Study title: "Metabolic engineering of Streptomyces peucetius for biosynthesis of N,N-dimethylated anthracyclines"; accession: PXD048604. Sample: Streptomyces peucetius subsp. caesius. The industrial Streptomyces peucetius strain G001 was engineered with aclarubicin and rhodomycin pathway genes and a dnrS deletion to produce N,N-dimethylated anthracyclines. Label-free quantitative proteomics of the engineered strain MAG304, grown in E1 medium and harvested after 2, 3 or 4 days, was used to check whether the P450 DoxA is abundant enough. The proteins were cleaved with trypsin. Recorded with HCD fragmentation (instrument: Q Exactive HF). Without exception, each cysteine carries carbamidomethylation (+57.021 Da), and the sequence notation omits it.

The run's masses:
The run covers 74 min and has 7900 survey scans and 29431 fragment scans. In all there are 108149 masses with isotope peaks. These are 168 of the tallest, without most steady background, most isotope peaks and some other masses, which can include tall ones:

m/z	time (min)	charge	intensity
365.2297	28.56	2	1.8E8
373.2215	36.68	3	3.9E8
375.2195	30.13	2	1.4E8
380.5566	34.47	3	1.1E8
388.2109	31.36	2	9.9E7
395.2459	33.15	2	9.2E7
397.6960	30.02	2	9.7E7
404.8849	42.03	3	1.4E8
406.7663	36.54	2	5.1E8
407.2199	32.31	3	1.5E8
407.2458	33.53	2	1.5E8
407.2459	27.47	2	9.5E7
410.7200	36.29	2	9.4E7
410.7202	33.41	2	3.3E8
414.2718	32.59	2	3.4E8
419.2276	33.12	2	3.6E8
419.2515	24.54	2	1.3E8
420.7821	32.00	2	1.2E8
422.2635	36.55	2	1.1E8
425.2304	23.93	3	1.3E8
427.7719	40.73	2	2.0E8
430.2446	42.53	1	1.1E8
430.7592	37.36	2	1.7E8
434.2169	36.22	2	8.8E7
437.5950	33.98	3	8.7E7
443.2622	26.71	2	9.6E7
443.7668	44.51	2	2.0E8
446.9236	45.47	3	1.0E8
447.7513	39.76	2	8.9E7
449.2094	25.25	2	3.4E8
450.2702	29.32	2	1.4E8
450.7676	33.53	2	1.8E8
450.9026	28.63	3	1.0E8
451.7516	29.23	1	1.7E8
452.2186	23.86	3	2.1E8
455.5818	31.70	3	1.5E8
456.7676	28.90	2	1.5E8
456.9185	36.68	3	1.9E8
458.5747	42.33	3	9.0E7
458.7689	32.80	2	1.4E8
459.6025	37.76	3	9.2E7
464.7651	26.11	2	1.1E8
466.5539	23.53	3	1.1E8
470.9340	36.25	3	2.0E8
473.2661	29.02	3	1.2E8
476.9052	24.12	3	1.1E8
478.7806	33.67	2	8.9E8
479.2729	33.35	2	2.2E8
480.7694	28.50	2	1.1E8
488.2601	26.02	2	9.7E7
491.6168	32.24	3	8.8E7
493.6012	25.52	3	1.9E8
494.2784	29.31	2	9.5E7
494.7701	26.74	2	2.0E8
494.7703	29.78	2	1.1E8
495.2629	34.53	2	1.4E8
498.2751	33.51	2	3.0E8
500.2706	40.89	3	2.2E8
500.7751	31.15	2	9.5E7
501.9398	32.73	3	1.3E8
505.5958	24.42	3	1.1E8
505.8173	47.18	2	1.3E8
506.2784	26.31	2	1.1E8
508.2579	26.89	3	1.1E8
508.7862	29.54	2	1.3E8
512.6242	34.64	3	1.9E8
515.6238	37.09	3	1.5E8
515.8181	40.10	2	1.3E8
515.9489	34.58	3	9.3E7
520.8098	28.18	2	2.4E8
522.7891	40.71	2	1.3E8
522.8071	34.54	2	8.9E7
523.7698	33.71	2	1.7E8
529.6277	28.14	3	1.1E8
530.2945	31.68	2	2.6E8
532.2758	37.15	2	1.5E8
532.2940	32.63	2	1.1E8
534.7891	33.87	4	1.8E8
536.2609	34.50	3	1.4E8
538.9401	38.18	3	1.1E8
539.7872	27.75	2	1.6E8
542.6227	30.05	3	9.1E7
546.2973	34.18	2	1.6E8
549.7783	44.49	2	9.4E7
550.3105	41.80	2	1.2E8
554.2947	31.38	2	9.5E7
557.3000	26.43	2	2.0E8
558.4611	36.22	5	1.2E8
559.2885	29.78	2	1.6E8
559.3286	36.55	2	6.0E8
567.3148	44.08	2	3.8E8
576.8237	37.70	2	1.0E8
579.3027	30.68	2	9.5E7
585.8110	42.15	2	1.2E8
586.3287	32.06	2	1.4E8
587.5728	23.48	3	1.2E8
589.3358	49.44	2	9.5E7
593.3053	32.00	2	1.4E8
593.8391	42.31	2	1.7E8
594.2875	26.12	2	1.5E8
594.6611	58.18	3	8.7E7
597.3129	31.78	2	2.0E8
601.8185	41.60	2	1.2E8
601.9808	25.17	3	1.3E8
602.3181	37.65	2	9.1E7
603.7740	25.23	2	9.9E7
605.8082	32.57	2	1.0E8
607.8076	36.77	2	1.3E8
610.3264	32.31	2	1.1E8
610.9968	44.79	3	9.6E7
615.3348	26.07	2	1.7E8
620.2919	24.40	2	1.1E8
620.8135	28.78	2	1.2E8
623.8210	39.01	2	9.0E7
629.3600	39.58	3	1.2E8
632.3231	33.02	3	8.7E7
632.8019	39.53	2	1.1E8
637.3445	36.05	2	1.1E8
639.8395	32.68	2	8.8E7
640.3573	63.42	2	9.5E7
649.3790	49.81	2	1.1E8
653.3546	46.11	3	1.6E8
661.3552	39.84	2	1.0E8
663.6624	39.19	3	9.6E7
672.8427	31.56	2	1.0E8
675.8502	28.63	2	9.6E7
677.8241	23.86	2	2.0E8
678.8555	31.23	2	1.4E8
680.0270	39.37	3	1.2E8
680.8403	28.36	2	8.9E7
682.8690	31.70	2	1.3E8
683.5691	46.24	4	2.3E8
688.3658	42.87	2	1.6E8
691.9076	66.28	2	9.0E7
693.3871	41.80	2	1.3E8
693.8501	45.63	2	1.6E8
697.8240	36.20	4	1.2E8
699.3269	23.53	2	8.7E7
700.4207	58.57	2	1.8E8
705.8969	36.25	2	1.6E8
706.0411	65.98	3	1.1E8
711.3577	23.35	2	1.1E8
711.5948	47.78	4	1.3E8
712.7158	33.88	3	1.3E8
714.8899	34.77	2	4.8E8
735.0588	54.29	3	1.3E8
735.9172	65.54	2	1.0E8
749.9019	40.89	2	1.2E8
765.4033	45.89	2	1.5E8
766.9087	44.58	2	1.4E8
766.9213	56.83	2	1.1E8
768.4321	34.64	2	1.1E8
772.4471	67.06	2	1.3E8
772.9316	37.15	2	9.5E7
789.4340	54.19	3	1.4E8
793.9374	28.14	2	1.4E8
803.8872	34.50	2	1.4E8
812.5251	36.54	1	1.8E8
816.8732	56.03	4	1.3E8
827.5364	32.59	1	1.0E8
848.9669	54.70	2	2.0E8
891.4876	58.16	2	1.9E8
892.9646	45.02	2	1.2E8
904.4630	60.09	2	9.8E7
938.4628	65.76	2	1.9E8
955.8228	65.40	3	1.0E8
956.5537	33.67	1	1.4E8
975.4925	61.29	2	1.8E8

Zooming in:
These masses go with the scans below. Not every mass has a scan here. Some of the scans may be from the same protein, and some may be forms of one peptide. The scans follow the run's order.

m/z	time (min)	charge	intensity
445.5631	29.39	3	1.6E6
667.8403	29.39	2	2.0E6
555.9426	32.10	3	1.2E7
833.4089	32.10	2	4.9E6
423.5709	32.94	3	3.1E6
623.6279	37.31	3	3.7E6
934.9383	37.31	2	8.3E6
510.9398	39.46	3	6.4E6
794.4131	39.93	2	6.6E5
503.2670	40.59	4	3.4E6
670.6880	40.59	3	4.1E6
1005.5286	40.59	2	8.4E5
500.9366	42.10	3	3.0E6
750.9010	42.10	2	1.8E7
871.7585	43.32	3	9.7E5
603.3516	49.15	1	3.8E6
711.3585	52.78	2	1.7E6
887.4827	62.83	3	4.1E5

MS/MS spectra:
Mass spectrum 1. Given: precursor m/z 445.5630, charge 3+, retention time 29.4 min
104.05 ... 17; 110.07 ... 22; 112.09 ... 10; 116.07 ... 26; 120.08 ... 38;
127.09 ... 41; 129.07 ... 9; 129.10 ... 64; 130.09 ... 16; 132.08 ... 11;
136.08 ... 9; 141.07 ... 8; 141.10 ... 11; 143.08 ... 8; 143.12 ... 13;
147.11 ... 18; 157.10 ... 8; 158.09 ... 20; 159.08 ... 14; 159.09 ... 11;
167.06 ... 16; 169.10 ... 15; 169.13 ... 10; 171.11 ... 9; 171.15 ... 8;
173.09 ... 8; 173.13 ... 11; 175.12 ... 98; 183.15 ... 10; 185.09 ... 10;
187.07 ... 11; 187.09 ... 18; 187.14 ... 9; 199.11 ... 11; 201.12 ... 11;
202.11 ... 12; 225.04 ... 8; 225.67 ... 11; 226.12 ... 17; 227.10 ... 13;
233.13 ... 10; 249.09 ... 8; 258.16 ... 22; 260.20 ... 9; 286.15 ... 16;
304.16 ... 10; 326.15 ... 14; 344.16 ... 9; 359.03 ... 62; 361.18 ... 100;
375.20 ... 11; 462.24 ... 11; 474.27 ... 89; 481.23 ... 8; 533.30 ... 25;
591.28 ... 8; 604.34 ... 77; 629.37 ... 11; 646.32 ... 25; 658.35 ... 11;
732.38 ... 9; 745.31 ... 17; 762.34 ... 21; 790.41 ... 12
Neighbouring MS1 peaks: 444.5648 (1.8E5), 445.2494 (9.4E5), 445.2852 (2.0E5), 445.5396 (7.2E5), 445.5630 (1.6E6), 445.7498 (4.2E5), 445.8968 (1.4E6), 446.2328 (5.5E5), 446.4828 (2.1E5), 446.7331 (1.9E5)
Match: KFDAEGNVIGER (confidence 0.99)
Labelled peaks:
ion	m/z
imm. R-NH3	112.09
imm. F	120.08
y(1)-NH3	158.09
y(1)	175.12
b(2)-H2O	258.16
y(2)	304.16
y(3)-NH3	344.16
y(3)	361.18
y(4)	474.27
b(5)	591.28
b(7)-NH3	745.31
b(7)	762.34

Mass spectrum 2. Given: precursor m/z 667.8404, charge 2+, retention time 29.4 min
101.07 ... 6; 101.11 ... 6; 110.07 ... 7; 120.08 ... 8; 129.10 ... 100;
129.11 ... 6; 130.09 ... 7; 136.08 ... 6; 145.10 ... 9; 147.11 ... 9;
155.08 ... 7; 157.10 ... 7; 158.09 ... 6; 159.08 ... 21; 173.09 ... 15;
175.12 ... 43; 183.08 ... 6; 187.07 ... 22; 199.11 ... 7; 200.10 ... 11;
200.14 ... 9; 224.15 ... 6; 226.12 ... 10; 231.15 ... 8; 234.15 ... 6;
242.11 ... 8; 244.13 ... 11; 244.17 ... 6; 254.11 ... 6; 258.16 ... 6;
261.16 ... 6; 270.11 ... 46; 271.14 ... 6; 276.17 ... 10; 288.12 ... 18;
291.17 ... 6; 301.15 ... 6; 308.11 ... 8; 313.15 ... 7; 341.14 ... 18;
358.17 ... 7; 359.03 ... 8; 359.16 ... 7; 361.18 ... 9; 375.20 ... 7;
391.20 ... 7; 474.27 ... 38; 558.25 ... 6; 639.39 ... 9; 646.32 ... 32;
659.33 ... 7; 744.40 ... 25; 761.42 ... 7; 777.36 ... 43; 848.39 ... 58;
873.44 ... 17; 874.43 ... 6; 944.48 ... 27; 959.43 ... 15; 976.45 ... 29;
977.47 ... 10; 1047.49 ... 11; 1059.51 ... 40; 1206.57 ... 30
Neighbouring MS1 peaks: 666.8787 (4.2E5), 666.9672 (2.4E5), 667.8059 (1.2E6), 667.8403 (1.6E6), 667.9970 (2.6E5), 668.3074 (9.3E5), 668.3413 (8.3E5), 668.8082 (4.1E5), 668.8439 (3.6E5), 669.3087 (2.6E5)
The same neutral mass as scan 1, in a different charge state and at about the same time. Shared peaks include scan 1's y(1), y(3) and y(4).
Match: KFDAEGNVIGER (confidence 0.99)
Labelled peaks:
ion	m/z
a(1)	101.11
imm. F	120.08
imm. R	129.11
y(1)-NH3	158.09
y(1)	175.12
b(2)-H2O	258.16
int GNV	271.14
b(2)	276.17
y(3)	361.18
b(3)	391.20
y(4)	474.27
precursor-NH3++	659.33
y(7)	744.40
y(8)	873.44
y(9)	944.48
y(10)	1059.51
y(11)	1206.57
Further peaks fit a co-eluting peptide: DATAQAMGDVAER (2+), giving b(2) 187.07, b(3) 288.12, b(4) 359.16, y(3) 375.20, b(6) 558.25, y(6) 646.32, y(7) 777.36, y(8) 848.39, y(9) 976.45, y(10) 1047.49

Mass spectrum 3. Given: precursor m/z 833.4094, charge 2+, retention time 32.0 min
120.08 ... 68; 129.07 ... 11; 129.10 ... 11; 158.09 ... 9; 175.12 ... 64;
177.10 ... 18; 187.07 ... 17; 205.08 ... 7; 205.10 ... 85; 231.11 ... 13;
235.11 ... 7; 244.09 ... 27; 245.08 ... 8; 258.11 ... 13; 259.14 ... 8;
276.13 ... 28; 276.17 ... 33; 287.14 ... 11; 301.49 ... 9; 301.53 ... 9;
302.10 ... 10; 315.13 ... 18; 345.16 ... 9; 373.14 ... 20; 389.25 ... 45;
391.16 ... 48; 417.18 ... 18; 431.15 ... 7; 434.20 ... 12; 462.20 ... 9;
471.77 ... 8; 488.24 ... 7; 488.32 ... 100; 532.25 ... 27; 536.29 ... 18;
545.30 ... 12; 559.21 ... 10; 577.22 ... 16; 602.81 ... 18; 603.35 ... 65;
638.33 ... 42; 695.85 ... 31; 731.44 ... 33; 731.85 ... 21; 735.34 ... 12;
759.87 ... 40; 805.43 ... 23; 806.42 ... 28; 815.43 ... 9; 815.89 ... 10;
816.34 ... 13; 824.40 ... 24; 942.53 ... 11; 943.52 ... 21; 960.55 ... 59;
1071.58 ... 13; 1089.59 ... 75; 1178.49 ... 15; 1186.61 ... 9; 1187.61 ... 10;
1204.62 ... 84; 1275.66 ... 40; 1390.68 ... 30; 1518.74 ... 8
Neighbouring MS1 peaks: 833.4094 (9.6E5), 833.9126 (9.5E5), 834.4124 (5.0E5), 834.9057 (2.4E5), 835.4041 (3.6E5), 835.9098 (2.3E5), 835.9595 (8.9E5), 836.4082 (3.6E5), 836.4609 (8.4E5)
Match: FGADADEQTKDVLTR (confidence 0.99)
Labelled peaks:
ion	m/z
imm. F	120.08
int GA	129.07
y(1)-NH3	158.09
y(1)	175.12
a(2)	177.10
int AD	187.07
b(2)	205.10
int GAD	244.09
int DE	245.08
int EQ	258.11
y(2)-NH3	259.14
b(3)	276.13
y(2)	276.17
int DAD	302.10
int GADA	315.13
y(3)	389.25
b(4)	391.16
a(5)	434.20
b(5)	462.20
y(8)-H2O++	471.77
y(4)	488.32
y(9)-H2O++	536.29
y(9)++	545.30
b(6)-H2O	559.21
b(6)	577.22
y(10)++	602.81
y(5)	603.35
y(11)++	638.33
y(12)++	695.85
y(6)	731.44
y(14)++	759.87
precursor-H2O++	824.40
y(8)-H2O	942.53
y(8)-NH3	943.52
y(8)	960.55
y(9)-H2O	1071.58
y(9)	1089.59
b(11)	1178.49
y(10)-H2O	1186.61
y(10)	1204.62
y(11)	1275.66
y(12)	1390.68
y(14)	1518.74

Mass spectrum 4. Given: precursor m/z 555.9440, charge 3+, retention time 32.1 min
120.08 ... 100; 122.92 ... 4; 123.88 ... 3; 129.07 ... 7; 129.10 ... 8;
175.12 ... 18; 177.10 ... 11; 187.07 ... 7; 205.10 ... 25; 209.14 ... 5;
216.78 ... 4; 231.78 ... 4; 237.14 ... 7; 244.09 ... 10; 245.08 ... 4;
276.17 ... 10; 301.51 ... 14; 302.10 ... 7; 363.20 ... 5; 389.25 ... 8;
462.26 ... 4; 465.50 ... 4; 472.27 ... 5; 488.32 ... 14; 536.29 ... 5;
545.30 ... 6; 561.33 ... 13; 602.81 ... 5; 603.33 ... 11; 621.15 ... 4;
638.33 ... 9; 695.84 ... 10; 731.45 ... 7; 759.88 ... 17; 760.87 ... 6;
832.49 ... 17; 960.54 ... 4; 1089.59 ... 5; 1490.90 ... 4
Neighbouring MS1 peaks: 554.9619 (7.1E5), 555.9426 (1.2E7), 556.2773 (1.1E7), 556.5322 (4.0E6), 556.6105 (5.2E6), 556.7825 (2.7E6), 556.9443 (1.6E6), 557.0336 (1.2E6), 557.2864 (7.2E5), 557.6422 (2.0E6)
Same neutral mass as scan 3, in a different charge state and at about the same time. The peaks in common include scan 3's y(4), y(6), y(8), y(9), y(9)++, y(10)++, y(11)++ and y(14)++.
Match: FGADADEQTKDVLTR (confidence 0.99)
Labelled peaks:
ion	m/z
imm. F	120.08
int GA	129.07
y(1)	175.12
a(2)	177.10
int AD	187.07
b(2)	205.10
int GAD	244.09
int DE	245.08
y(2)	276.17
int DAD	302.10
y(3)	389.25
y(4)	488.32
y(9)-H2O++	536.29
y(9)++	545.30
y(10)++	602.81
y(11)++	638.33
y(6)	731.45
y(14)++	759.88
y(7)	832.49
y(8)	960.54
y(9)	1089.59

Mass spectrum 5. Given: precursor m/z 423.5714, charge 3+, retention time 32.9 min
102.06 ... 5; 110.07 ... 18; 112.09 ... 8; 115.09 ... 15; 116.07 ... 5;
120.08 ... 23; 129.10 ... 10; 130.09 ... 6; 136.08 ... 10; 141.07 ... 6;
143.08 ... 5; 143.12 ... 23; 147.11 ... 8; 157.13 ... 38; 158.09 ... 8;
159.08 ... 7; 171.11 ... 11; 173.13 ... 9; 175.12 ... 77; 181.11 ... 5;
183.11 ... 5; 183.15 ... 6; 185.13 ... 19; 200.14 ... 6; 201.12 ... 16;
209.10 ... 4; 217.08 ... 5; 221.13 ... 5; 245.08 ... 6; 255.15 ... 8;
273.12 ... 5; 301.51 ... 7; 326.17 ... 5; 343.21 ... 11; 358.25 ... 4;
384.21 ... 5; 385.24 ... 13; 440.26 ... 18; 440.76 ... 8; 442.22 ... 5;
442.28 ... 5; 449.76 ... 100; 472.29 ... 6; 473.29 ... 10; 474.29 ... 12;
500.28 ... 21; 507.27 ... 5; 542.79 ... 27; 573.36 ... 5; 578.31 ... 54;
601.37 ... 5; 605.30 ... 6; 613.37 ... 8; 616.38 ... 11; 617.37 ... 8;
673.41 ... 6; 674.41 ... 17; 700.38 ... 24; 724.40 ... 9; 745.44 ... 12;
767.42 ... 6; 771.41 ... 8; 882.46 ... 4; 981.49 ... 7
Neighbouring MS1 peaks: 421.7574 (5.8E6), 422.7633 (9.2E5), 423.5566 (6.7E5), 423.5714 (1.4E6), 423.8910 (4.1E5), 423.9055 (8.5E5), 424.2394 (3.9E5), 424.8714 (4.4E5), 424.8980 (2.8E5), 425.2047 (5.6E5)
Match: LAADERIPLDR (confidence 0.99)
From: Adenylosuccinate lyase (purB, A0ABY6I271)
Labelled peaks:
ion	m/z
imm. E	102.06
imm. R-NH3	112.09
int AA-CO	115.09
int AA	143.08
a(2)	157.13
y(1)-NH3	158.09
y(1)	175.12
b(2)	185.13
int DE-CO	217.08
int DE	245.08
y(2)-NH3	273.12
int PLD	326.17
y(6)++	385.24
y(7)-H2O++	440.76
y(7)++	449.76
y(4)	500.28
y(8)++	507.27
y(9)++	542.79
y(10)++	578.31
y(5)	613.37

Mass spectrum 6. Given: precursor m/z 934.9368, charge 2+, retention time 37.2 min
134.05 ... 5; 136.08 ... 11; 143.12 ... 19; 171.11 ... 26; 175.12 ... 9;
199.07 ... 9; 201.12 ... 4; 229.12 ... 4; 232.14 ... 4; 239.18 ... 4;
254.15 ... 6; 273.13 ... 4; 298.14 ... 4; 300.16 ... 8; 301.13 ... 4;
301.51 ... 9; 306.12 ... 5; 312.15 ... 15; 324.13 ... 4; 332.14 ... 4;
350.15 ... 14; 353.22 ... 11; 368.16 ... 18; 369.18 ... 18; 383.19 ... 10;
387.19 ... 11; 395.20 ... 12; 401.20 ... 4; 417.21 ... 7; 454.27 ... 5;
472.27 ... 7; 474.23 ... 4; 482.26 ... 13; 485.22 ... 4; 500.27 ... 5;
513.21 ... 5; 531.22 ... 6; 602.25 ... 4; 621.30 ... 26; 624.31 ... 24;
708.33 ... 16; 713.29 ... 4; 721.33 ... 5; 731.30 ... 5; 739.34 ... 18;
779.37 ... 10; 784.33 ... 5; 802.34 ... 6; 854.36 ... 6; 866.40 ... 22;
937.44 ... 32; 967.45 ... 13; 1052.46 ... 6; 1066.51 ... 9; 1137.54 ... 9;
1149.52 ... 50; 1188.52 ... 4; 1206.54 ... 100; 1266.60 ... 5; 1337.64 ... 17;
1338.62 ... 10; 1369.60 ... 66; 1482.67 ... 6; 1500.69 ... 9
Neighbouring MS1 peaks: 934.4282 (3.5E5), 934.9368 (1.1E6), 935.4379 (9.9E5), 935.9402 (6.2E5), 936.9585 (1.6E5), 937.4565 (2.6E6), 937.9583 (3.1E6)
Match: AVESLYGPDASASPEYGR (confidence 0.99)
Labelled peaks:
ion	m/z
imm. Y	136.08
a(2)	143.12
b(2)	171.11
y(1)	175.12
int SL	201.12
int VE	229.12
y(2)	232.14
b(3)	300.16
b(4)-H2O	369.18
b(4)	387.19
y(3)	395.20
a(5)	472.27
b(5)-H2O	482.26
b(5)	500.27
y(5)	621.30
y(6)	708.33
y(7)	779.37
y(8)	866.40
y(9)	937.44
y(10)	1052.46
y(11)	1149.52
y(12)-H2O	1188.52
y(12)	1206.54
y(13)	1369.60

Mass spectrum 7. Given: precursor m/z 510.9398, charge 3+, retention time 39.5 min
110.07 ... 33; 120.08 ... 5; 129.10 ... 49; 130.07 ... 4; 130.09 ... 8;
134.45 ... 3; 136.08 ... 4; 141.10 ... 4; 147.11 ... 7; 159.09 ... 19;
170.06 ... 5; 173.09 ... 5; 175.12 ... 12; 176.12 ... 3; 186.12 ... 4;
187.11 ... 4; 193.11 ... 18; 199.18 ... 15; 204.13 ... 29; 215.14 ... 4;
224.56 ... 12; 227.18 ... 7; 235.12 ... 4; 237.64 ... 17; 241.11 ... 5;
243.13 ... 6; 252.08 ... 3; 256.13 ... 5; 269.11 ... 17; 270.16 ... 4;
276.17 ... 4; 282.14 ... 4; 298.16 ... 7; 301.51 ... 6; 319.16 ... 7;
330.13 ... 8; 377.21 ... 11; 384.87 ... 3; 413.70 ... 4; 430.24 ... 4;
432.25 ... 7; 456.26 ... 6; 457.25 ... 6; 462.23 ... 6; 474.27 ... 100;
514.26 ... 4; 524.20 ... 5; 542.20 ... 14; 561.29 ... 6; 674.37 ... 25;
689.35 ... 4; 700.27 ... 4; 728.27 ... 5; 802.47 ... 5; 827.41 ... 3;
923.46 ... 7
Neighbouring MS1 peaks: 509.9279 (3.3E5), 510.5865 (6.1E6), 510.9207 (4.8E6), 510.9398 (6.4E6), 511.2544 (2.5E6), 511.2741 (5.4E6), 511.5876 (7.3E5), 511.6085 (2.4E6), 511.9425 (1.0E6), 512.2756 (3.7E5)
Match: LLAEEATESIPTTR (confidence 0.90)
Labelled peaks:
ion	m/z
y(1)	175.12
y(1) iso1	176.12
a(2)	199.18
b(2)	227.18
y(4)++	237.64
y(2)	276.17
int AEE	330.13
y(3)	377.21
y(4)-H2O	456.26
y(4)-NH3	457.25
y(4)	474.27
y(6)	674.37
Further peaks fit a co-eluting peptide: HMGTDWKIELDGK (3+), giving y(1) 147.11, y(2) 204.13, b(2) 269.11, y(3) 319.16, y(4) 432.25, b(5) 542.20, y(5) 561.29, y(7) 802.47

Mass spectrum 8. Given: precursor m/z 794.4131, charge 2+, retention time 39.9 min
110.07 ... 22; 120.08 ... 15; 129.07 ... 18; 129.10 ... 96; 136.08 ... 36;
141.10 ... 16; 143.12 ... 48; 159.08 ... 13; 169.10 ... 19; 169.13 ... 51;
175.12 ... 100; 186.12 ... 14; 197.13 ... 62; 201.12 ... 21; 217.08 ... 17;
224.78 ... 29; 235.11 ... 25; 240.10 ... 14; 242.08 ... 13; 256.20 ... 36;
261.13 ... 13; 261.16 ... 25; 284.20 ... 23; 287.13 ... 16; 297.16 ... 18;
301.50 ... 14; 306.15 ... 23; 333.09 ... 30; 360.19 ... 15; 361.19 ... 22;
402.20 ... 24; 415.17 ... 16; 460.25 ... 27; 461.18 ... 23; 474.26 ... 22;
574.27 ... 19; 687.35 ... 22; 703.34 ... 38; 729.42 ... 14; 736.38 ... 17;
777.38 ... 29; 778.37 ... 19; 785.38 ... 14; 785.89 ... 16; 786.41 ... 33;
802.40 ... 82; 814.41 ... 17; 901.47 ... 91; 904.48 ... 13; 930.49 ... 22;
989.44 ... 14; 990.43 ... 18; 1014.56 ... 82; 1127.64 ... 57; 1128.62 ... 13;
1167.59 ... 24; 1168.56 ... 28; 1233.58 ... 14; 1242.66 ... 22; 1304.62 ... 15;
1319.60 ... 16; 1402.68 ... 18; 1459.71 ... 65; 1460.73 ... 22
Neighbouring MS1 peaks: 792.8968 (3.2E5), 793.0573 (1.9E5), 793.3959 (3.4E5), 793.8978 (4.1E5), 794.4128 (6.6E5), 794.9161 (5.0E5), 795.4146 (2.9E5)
Match: KGCDLLVVNEVGER (confidence 0.99)
Labelled peaks:
ion	m/z
b(2)-NH3	169.10
y(1)	175.12
b(2)	186.12
y(2)-NH3	287.13
int GCD	333.09
y(3)	361.19
y(4)	460.25
b(4)	461.18
b(5)	574.27
b(6)	687.35
y(6)	703.34
y(7)-NH3	785.38
precursor-NH3++	785.89
b(7)	786.41
y(7)	802.40
y(8)	901.47
y(9)	1014.56
y(10)	1127.64
y(11)	1242.66
y(12)	1402.68
y(13)	1459.71

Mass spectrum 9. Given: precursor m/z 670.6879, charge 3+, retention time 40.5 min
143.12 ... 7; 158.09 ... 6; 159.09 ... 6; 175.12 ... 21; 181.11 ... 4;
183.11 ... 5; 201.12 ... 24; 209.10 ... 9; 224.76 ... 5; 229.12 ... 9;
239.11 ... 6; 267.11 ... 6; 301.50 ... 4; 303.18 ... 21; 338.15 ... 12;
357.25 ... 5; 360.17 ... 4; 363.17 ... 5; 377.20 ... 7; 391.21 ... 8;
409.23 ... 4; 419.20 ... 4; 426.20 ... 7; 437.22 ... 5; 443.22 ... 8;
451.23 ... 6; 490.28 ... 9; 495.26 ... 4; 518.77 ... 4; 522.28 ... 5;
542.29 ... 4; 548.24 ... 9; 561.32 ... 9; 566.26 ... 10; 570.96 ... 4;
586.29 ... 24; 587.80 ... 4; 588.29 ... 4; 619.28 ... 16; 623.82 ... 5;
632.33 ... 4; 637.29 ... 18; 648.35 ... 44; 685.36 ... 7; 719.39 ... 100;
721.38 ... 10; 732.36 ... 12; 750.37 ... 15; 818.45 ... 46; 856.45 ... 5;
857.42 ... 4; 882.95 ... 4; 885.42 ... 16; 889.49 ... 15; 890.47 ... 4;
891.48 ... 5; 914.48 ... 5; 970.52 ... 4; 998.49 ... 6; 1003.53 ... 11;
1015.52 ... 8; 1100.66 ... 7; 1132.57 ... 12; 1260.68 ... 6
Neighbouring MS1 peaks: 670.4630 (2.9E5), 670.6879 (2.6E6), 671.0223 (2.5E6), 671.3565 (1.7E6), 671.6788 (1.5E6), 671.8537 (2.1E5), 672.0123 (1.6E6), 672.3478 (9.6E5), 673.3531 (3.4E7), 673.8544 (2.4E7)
Match: EVAHEAIKENAVASALAMR (confidence 0.99)
From: Adenylosuccinate lyase (purB, A0ABY6I271)
Labelled peaks:
ion	m/z
y(1)-NH3	158.09
y(1)	175.12
int AH-CO	181.11
a(2)	201.12
int AH	209.10
b(2)	229.12
int HE-CO	239.11
int HE	267.11
int AHE	338.15
y(3)-NH3	360.17
y(3)	377.20
b(4)-H2O	419.20
b(4)	437.22
int KENA	443.22
int HEAI	451.23
y(4)	490.28
b(9)-H2O++	495.26
b(5)-H2O	548.24
y(5)	561.32
b(5)	566.26
b(11)-H2O++	587.80
b(11)-NH3++	588.29
b(6)-H2O	619.28
b(6)	637.29
y(6)	648.35
y(7)	719.39
b(7)-H2O	732.36
b(7)	750.37
y(8)	818.45
y(17)-NH3++	882.95
y(9)	889.49
y(17)++	891.48
y(10)	1003.53
y(11)	1132.57
y(12)	1260.68
Further peaks fit a co-eluting peptide: LDRAENWITTQVPADQR (3+), giving y(2) 303.18, y(5) 586.29, y(6) 685.36, b(7) 885.42, y(9) 1015.52

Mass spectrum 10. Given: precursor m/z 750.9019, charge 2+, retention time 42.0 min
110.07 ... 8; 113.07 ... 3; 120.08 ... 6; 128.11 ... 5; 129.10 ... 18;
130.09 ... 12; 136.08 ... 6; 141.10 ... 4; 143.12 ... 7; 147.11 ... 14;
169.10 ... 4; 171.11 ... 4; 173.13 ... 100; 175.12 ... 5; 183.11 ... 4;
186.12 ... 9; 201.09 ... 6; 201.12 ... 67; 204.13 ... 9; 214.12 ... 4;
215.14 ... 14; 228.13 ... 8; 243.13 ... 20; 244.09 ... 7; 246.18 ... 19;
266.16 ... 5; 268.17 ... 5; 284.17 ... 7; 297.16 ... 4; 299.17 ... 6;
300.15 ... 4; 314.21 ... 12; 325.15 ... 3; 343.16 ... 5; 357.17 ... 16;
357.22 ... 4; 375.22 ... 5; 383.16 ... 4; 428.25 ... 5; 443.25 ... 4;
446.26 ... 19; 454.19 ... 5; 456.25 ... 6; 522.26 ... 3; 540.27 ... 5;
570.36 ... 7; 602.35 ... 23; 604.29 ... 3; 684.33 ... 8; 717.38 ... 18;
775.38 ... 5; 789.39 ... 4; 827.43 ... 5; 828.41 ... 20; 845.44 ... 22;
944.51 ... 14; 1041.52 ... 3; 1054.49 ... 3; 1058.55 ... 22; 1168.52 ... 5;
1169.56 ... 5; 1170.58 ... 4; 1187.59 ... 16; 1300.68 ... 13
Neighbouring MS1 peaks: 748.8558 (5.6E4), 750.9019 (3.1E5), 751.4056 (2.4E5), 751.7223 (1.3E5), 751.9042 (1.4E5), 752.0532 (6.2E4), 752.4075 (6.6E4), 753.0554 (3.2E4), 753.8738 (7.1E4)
Match: TVLENVQDGVAEVK (confidence 0.99)
Labelled peaks:
ion	m/z
y(1)-H2O	129.10
y(1)-NH3	130.09
int VA-CO	143.12
y(1)	147.11
int VA	171.11
a(2)	173.13
b(2)-H2O	183.11
int NV-CO	186.12
int AE	201.09
b(2)	201.12
int NV	214.12
int LE-CO	215.14
int VQ	228.13
int LE	243.13
int EN	244.09
y(2)	246.18
int VAE	300.15
b(3)	314.21
int ENV-H2O	325.15
int ENV	343.16
int LEN	357.17
y(3)	375.22
y(4)-H2O	428.25
b(4)	443.25
y(4)	446.26
int VLEN	456.25
b(5)-NH3	540.27
y(6)	602.35
y(7)	717.38
y(8)-H2O	827.43
y(8)-NH3	828.41
y(8)	845.44
y(9)	944.51
y(10)-NH3	1041.52
y(10)	1058.55
y(11)	1187.59
y(12)	1300.68

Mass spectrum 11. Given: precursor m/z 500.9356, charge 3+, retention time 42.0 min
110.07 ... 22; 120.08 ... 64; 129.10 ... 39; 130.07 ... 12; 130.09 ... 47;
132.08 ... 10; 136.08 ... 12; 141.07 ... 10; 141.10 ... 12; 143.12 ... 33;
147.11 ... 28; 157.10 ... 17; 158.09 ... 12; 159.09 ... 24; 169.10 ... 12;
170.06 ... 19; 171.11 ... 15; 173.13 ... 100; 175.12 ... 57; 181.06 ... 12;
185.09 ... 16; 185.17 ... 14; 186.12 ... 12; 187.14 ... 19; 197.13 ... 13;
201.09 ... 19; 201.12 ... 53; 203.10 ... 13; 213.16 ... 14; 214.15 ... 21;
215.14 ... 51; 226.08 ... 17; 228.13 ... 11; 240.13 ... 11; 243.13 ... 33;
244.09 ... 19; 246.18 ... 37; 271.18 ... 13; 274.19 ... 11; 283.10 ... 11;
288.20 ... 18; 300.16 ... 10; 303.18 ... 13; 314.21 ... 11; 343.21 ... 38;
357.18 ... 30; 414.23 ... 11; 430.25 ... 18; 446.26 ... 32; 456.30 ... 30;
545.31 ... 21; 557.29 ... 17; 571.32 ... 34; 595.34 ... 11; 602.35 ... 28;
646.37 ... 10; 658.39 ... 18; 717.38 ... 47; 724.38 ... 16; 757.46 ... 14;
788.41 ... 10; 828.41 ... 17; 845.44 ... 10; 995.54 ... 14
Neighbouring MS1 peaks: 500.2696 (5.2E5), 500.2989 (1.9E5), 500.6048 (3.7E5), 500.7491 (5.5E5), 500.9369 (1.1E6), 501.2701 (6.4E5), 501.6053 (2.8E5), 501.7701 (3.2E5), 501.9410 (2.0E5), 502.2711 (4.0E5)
The same neutral mass as scan 10, in a different charge state and at about the same time. Shared peaks include scan 10's b(2), b(3), y(1), y(2), y(4), y(6), y(7) and y(8).
Match: TVLENVQDGVAEVK (confidence 0.99)
Labelled peaks:
ion	m/z
y(1)-H2O	129.10
y(1)-NH3	130.09
y(1)	147.11
a(2)	173.13
b(2)	201.12
int GVA	228.13
y(2)	246.18
int VAE	300.16
b(3)	314.21
int LEN	357.18
y(4)	446.26
b(5)	557.29
y(6)	602.35
y(7)	717.38
y(8)-NH3	828.41
y(8)	845.44

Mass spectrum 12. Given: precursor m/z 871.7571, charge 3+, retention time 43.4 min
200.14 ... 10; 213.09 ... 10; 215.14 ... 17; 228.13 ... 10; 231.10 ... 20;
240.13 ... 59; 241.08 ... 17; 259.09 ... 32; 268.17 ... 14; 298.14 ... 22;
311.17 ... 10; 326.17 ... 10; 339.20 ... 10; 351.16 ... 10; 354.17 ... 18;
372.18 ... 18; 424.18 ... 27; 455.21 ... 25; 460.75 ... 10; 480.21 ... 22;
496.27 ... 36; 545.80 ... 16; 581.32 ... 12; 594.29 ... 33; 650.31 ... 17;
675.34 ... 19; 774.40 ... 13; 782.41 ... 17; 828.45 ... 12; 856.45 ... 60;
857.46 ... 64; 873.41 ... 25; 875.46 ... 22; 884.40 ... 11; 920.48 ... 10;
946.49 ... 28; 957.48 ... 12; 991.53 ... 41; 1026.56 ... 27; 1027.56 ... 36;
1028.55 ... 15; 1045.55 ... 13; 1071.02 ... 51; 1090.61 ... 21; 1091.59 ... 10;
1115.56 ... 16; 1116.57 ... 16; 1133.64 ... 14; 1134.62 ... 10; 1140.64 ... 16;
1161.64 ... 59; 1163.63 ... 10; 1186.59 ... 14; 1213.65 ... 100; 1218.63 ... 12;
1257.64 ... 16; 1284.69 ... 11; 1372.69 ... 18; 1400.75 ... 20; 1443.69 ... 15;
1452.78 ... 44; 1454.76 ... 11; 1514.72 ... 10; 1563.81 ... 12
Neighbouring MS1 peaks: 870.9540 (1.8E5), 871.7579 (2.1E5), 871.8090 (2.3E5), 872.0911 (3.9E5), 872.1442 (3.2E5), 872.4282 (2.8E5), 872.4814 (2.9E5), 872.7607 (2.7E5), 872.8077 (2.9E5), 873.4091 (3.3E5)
Match: EELTPAESELAADAAGTEGEERPIK (confidence 0.90)
Labelled peaks:
ion	m/z
a(2)	231.10
b(2)-H2O	241.08
b(2)	259.09
b(3)-H2O	354.17
b(3)	372.18
b(4)-H2O	455.21
y(7)	828.45
y(8)	957.48
y(21)++	1071.02
y(10)	1115.56
y(10) iso1	1116.57
y(11)	1186.59
y(12)	1257.64
y(13)	1372.69
y(14)	1443.69
y(15)	1514.72

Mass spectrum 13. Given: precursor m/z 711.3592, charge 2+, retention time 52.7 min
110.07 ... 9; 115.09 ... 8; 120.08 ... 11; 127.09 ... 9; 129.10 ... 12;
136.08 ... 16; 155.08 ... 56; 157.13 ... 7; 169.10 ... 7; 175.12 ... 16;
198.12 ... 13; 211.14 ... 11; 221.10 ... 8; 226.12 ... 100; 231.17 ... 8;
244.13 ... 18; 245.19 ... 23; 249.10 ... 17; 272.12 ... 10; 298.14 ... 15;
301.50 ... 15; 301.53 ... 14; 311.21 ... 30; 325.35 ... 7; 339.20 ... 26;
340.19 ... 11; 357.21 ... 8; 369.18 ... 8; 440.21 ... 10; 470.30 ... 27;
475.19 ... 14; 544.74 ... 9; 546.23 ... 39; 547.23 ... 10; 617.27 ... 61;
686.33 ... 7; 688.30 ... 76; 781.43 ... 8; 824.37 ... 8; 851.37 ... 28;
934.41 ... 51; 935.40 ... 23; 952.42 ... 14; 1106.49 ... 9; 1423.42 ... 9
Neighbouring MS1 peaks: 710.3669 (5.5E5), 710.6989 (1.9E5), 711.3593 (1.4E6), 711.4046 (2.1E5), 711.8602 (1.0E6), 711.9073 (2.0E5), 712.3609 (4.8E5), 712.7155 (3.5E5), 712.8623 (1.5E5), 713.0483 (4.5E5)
Match: (-17.03)-QHPEAAAYTPGAIL (confidence 0.99)
From: Adenylosuccinate lyase (purB, A0ABY6I271)
Labelled peaks:
ion	m/z
imm. H	110.07
int PG-CO	127.09
imm. Y	136.08
int PG	155.08
a(2)	221.10
int PGA	226.12
y(2)	245.19
b(2)	249.10
int EAA	272.12
int PEA	298.14
int PGAI	339.20
int PEAA	369.18
int PEAAA	440.21
y(5)	470.30
b(4)	475.19
b(11)-H2O++	544.74
b(5)	546.23
b(6)	617.27
b(7)	688.30
b(8)	851.37
b(9)-H2O	934.41
b(9)-NH3	935.40
b(9)	952.42
b(11)	1106.49

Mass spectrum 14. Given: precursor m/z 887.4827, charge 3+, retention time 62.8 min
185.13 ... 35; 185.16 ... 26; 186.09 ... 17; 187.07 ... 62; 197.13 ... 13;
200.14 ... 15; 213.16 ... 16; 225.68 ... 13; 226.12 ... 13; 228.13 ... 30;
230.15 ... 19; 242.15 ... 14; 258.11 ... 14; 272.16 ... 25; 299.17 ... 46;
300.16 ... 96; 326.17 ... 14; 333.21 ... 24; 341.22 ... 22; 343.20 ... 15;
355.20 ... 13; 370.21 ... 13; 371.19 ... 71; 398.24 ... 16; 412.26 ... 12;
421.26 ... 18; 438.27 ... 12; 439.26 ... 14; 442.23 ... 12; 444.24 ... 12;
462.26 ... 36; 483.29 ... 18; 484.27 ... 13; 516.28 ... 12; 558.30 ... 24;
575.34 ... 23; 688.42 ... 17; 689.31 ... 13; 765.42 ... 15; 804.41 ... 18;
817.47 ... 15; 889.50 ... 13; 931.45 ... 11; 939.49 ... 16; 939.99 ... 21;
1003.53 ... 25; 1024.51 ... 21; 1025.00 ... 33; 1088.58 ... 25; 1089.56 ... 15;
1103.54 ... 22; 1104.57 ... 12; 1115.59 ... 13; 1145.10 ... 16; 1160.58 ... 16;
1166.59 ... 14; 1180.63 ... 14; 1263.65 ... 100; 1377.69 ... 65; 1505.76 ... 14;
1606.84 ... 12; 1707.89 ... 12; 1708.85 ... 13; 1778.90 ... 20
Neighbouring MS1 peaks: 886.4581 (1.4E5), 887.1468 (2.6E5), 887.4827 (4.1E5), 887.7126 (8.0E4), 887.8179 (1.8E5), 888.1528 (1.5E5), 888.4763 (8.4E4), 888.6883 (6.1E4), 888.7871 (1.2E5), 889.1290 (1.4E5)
Match: GEIALANIVATTKNPYDAELIESVK at M+1 (confidence 0.99)
Labelled peaks:
ion	m/z
int IA	185.13
int IV-CO	185.16
int AN	186.09
b(2)	187.07
int NI-CO	200.14
int IV	213.16
int NI	228.13
int TK	230.15
a(3)	272.16
int LAN	299.17
b(3)	300.16
y(3)	333.21
a(4)	343.20
int ALAN	370.21
b(4)	371.19
int ANIV	398.24
int LANI	412.26
y(4)-H2O	444.24
y(4)	462.26
b(5)	484.27
y(5)	575.34
y(6)	688.42
int PYDAEL	689.31
b(8)-NH3	765.42
y(7)	817.47
y(17)++	939.49
y(17)++ iso1	939.99
y(9)	1003.53
y(20)++	1088.58
y(10)	1166.59
y(22)++	1180.63
y(11)	1263.65
y(12)	1377.69
y(14)	1606.84
y(15)	1707.89
y(16)	1778.90

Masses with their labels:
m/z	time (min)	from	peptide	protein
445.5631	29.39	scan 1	KFDAEGNVIGER	-
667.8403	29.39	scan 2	KFDAEGNVIGER	-
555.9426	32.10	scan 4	FGADADEQTKDVLTR	-
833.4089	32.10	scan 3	FGADADEQTKDVLTR	-
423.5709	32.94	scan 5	LAADERIPLDR	purB
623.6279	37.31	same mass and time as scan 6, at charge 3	AVESLYGPDASASPEYGR	-
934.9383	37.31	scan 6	AVESLYGPDASASPEYGR	-
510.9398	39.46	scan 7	LLAEEATESIPTTR	-
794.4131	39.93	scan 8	KGCDLLVVNEVGER	-
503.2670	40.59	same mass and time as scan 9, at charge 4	EVAHEAIKENAVASALAMR	purB
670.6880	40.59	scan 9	EVAHEAIKENAVASALAMR	purB
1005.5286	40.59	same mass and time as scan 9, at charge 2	EVAHEAIKENAVASALAMR	purB
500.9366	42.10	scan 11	TVLENVQDGVAEVK	-
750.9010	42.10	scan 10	TVLENVQDGVAEVK	-
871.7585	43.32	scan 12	EELTPAESELAADAAGTEGEERPIK	-
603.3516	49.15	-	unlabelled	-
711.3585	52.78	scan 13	(-17.03)-QHPEAAAYTPGAIL	purB
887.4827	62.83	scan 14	GEIALANIVATTKNPYDAELIESVK at M+1	-

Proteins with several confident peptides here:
- Scans 5, 9 and 13: 3 peptides of Adenylosuccinate lyase (purB, A0ABY6I271). These scans cover residues 392-410, 423-433 and 467-480 of its 480 residues.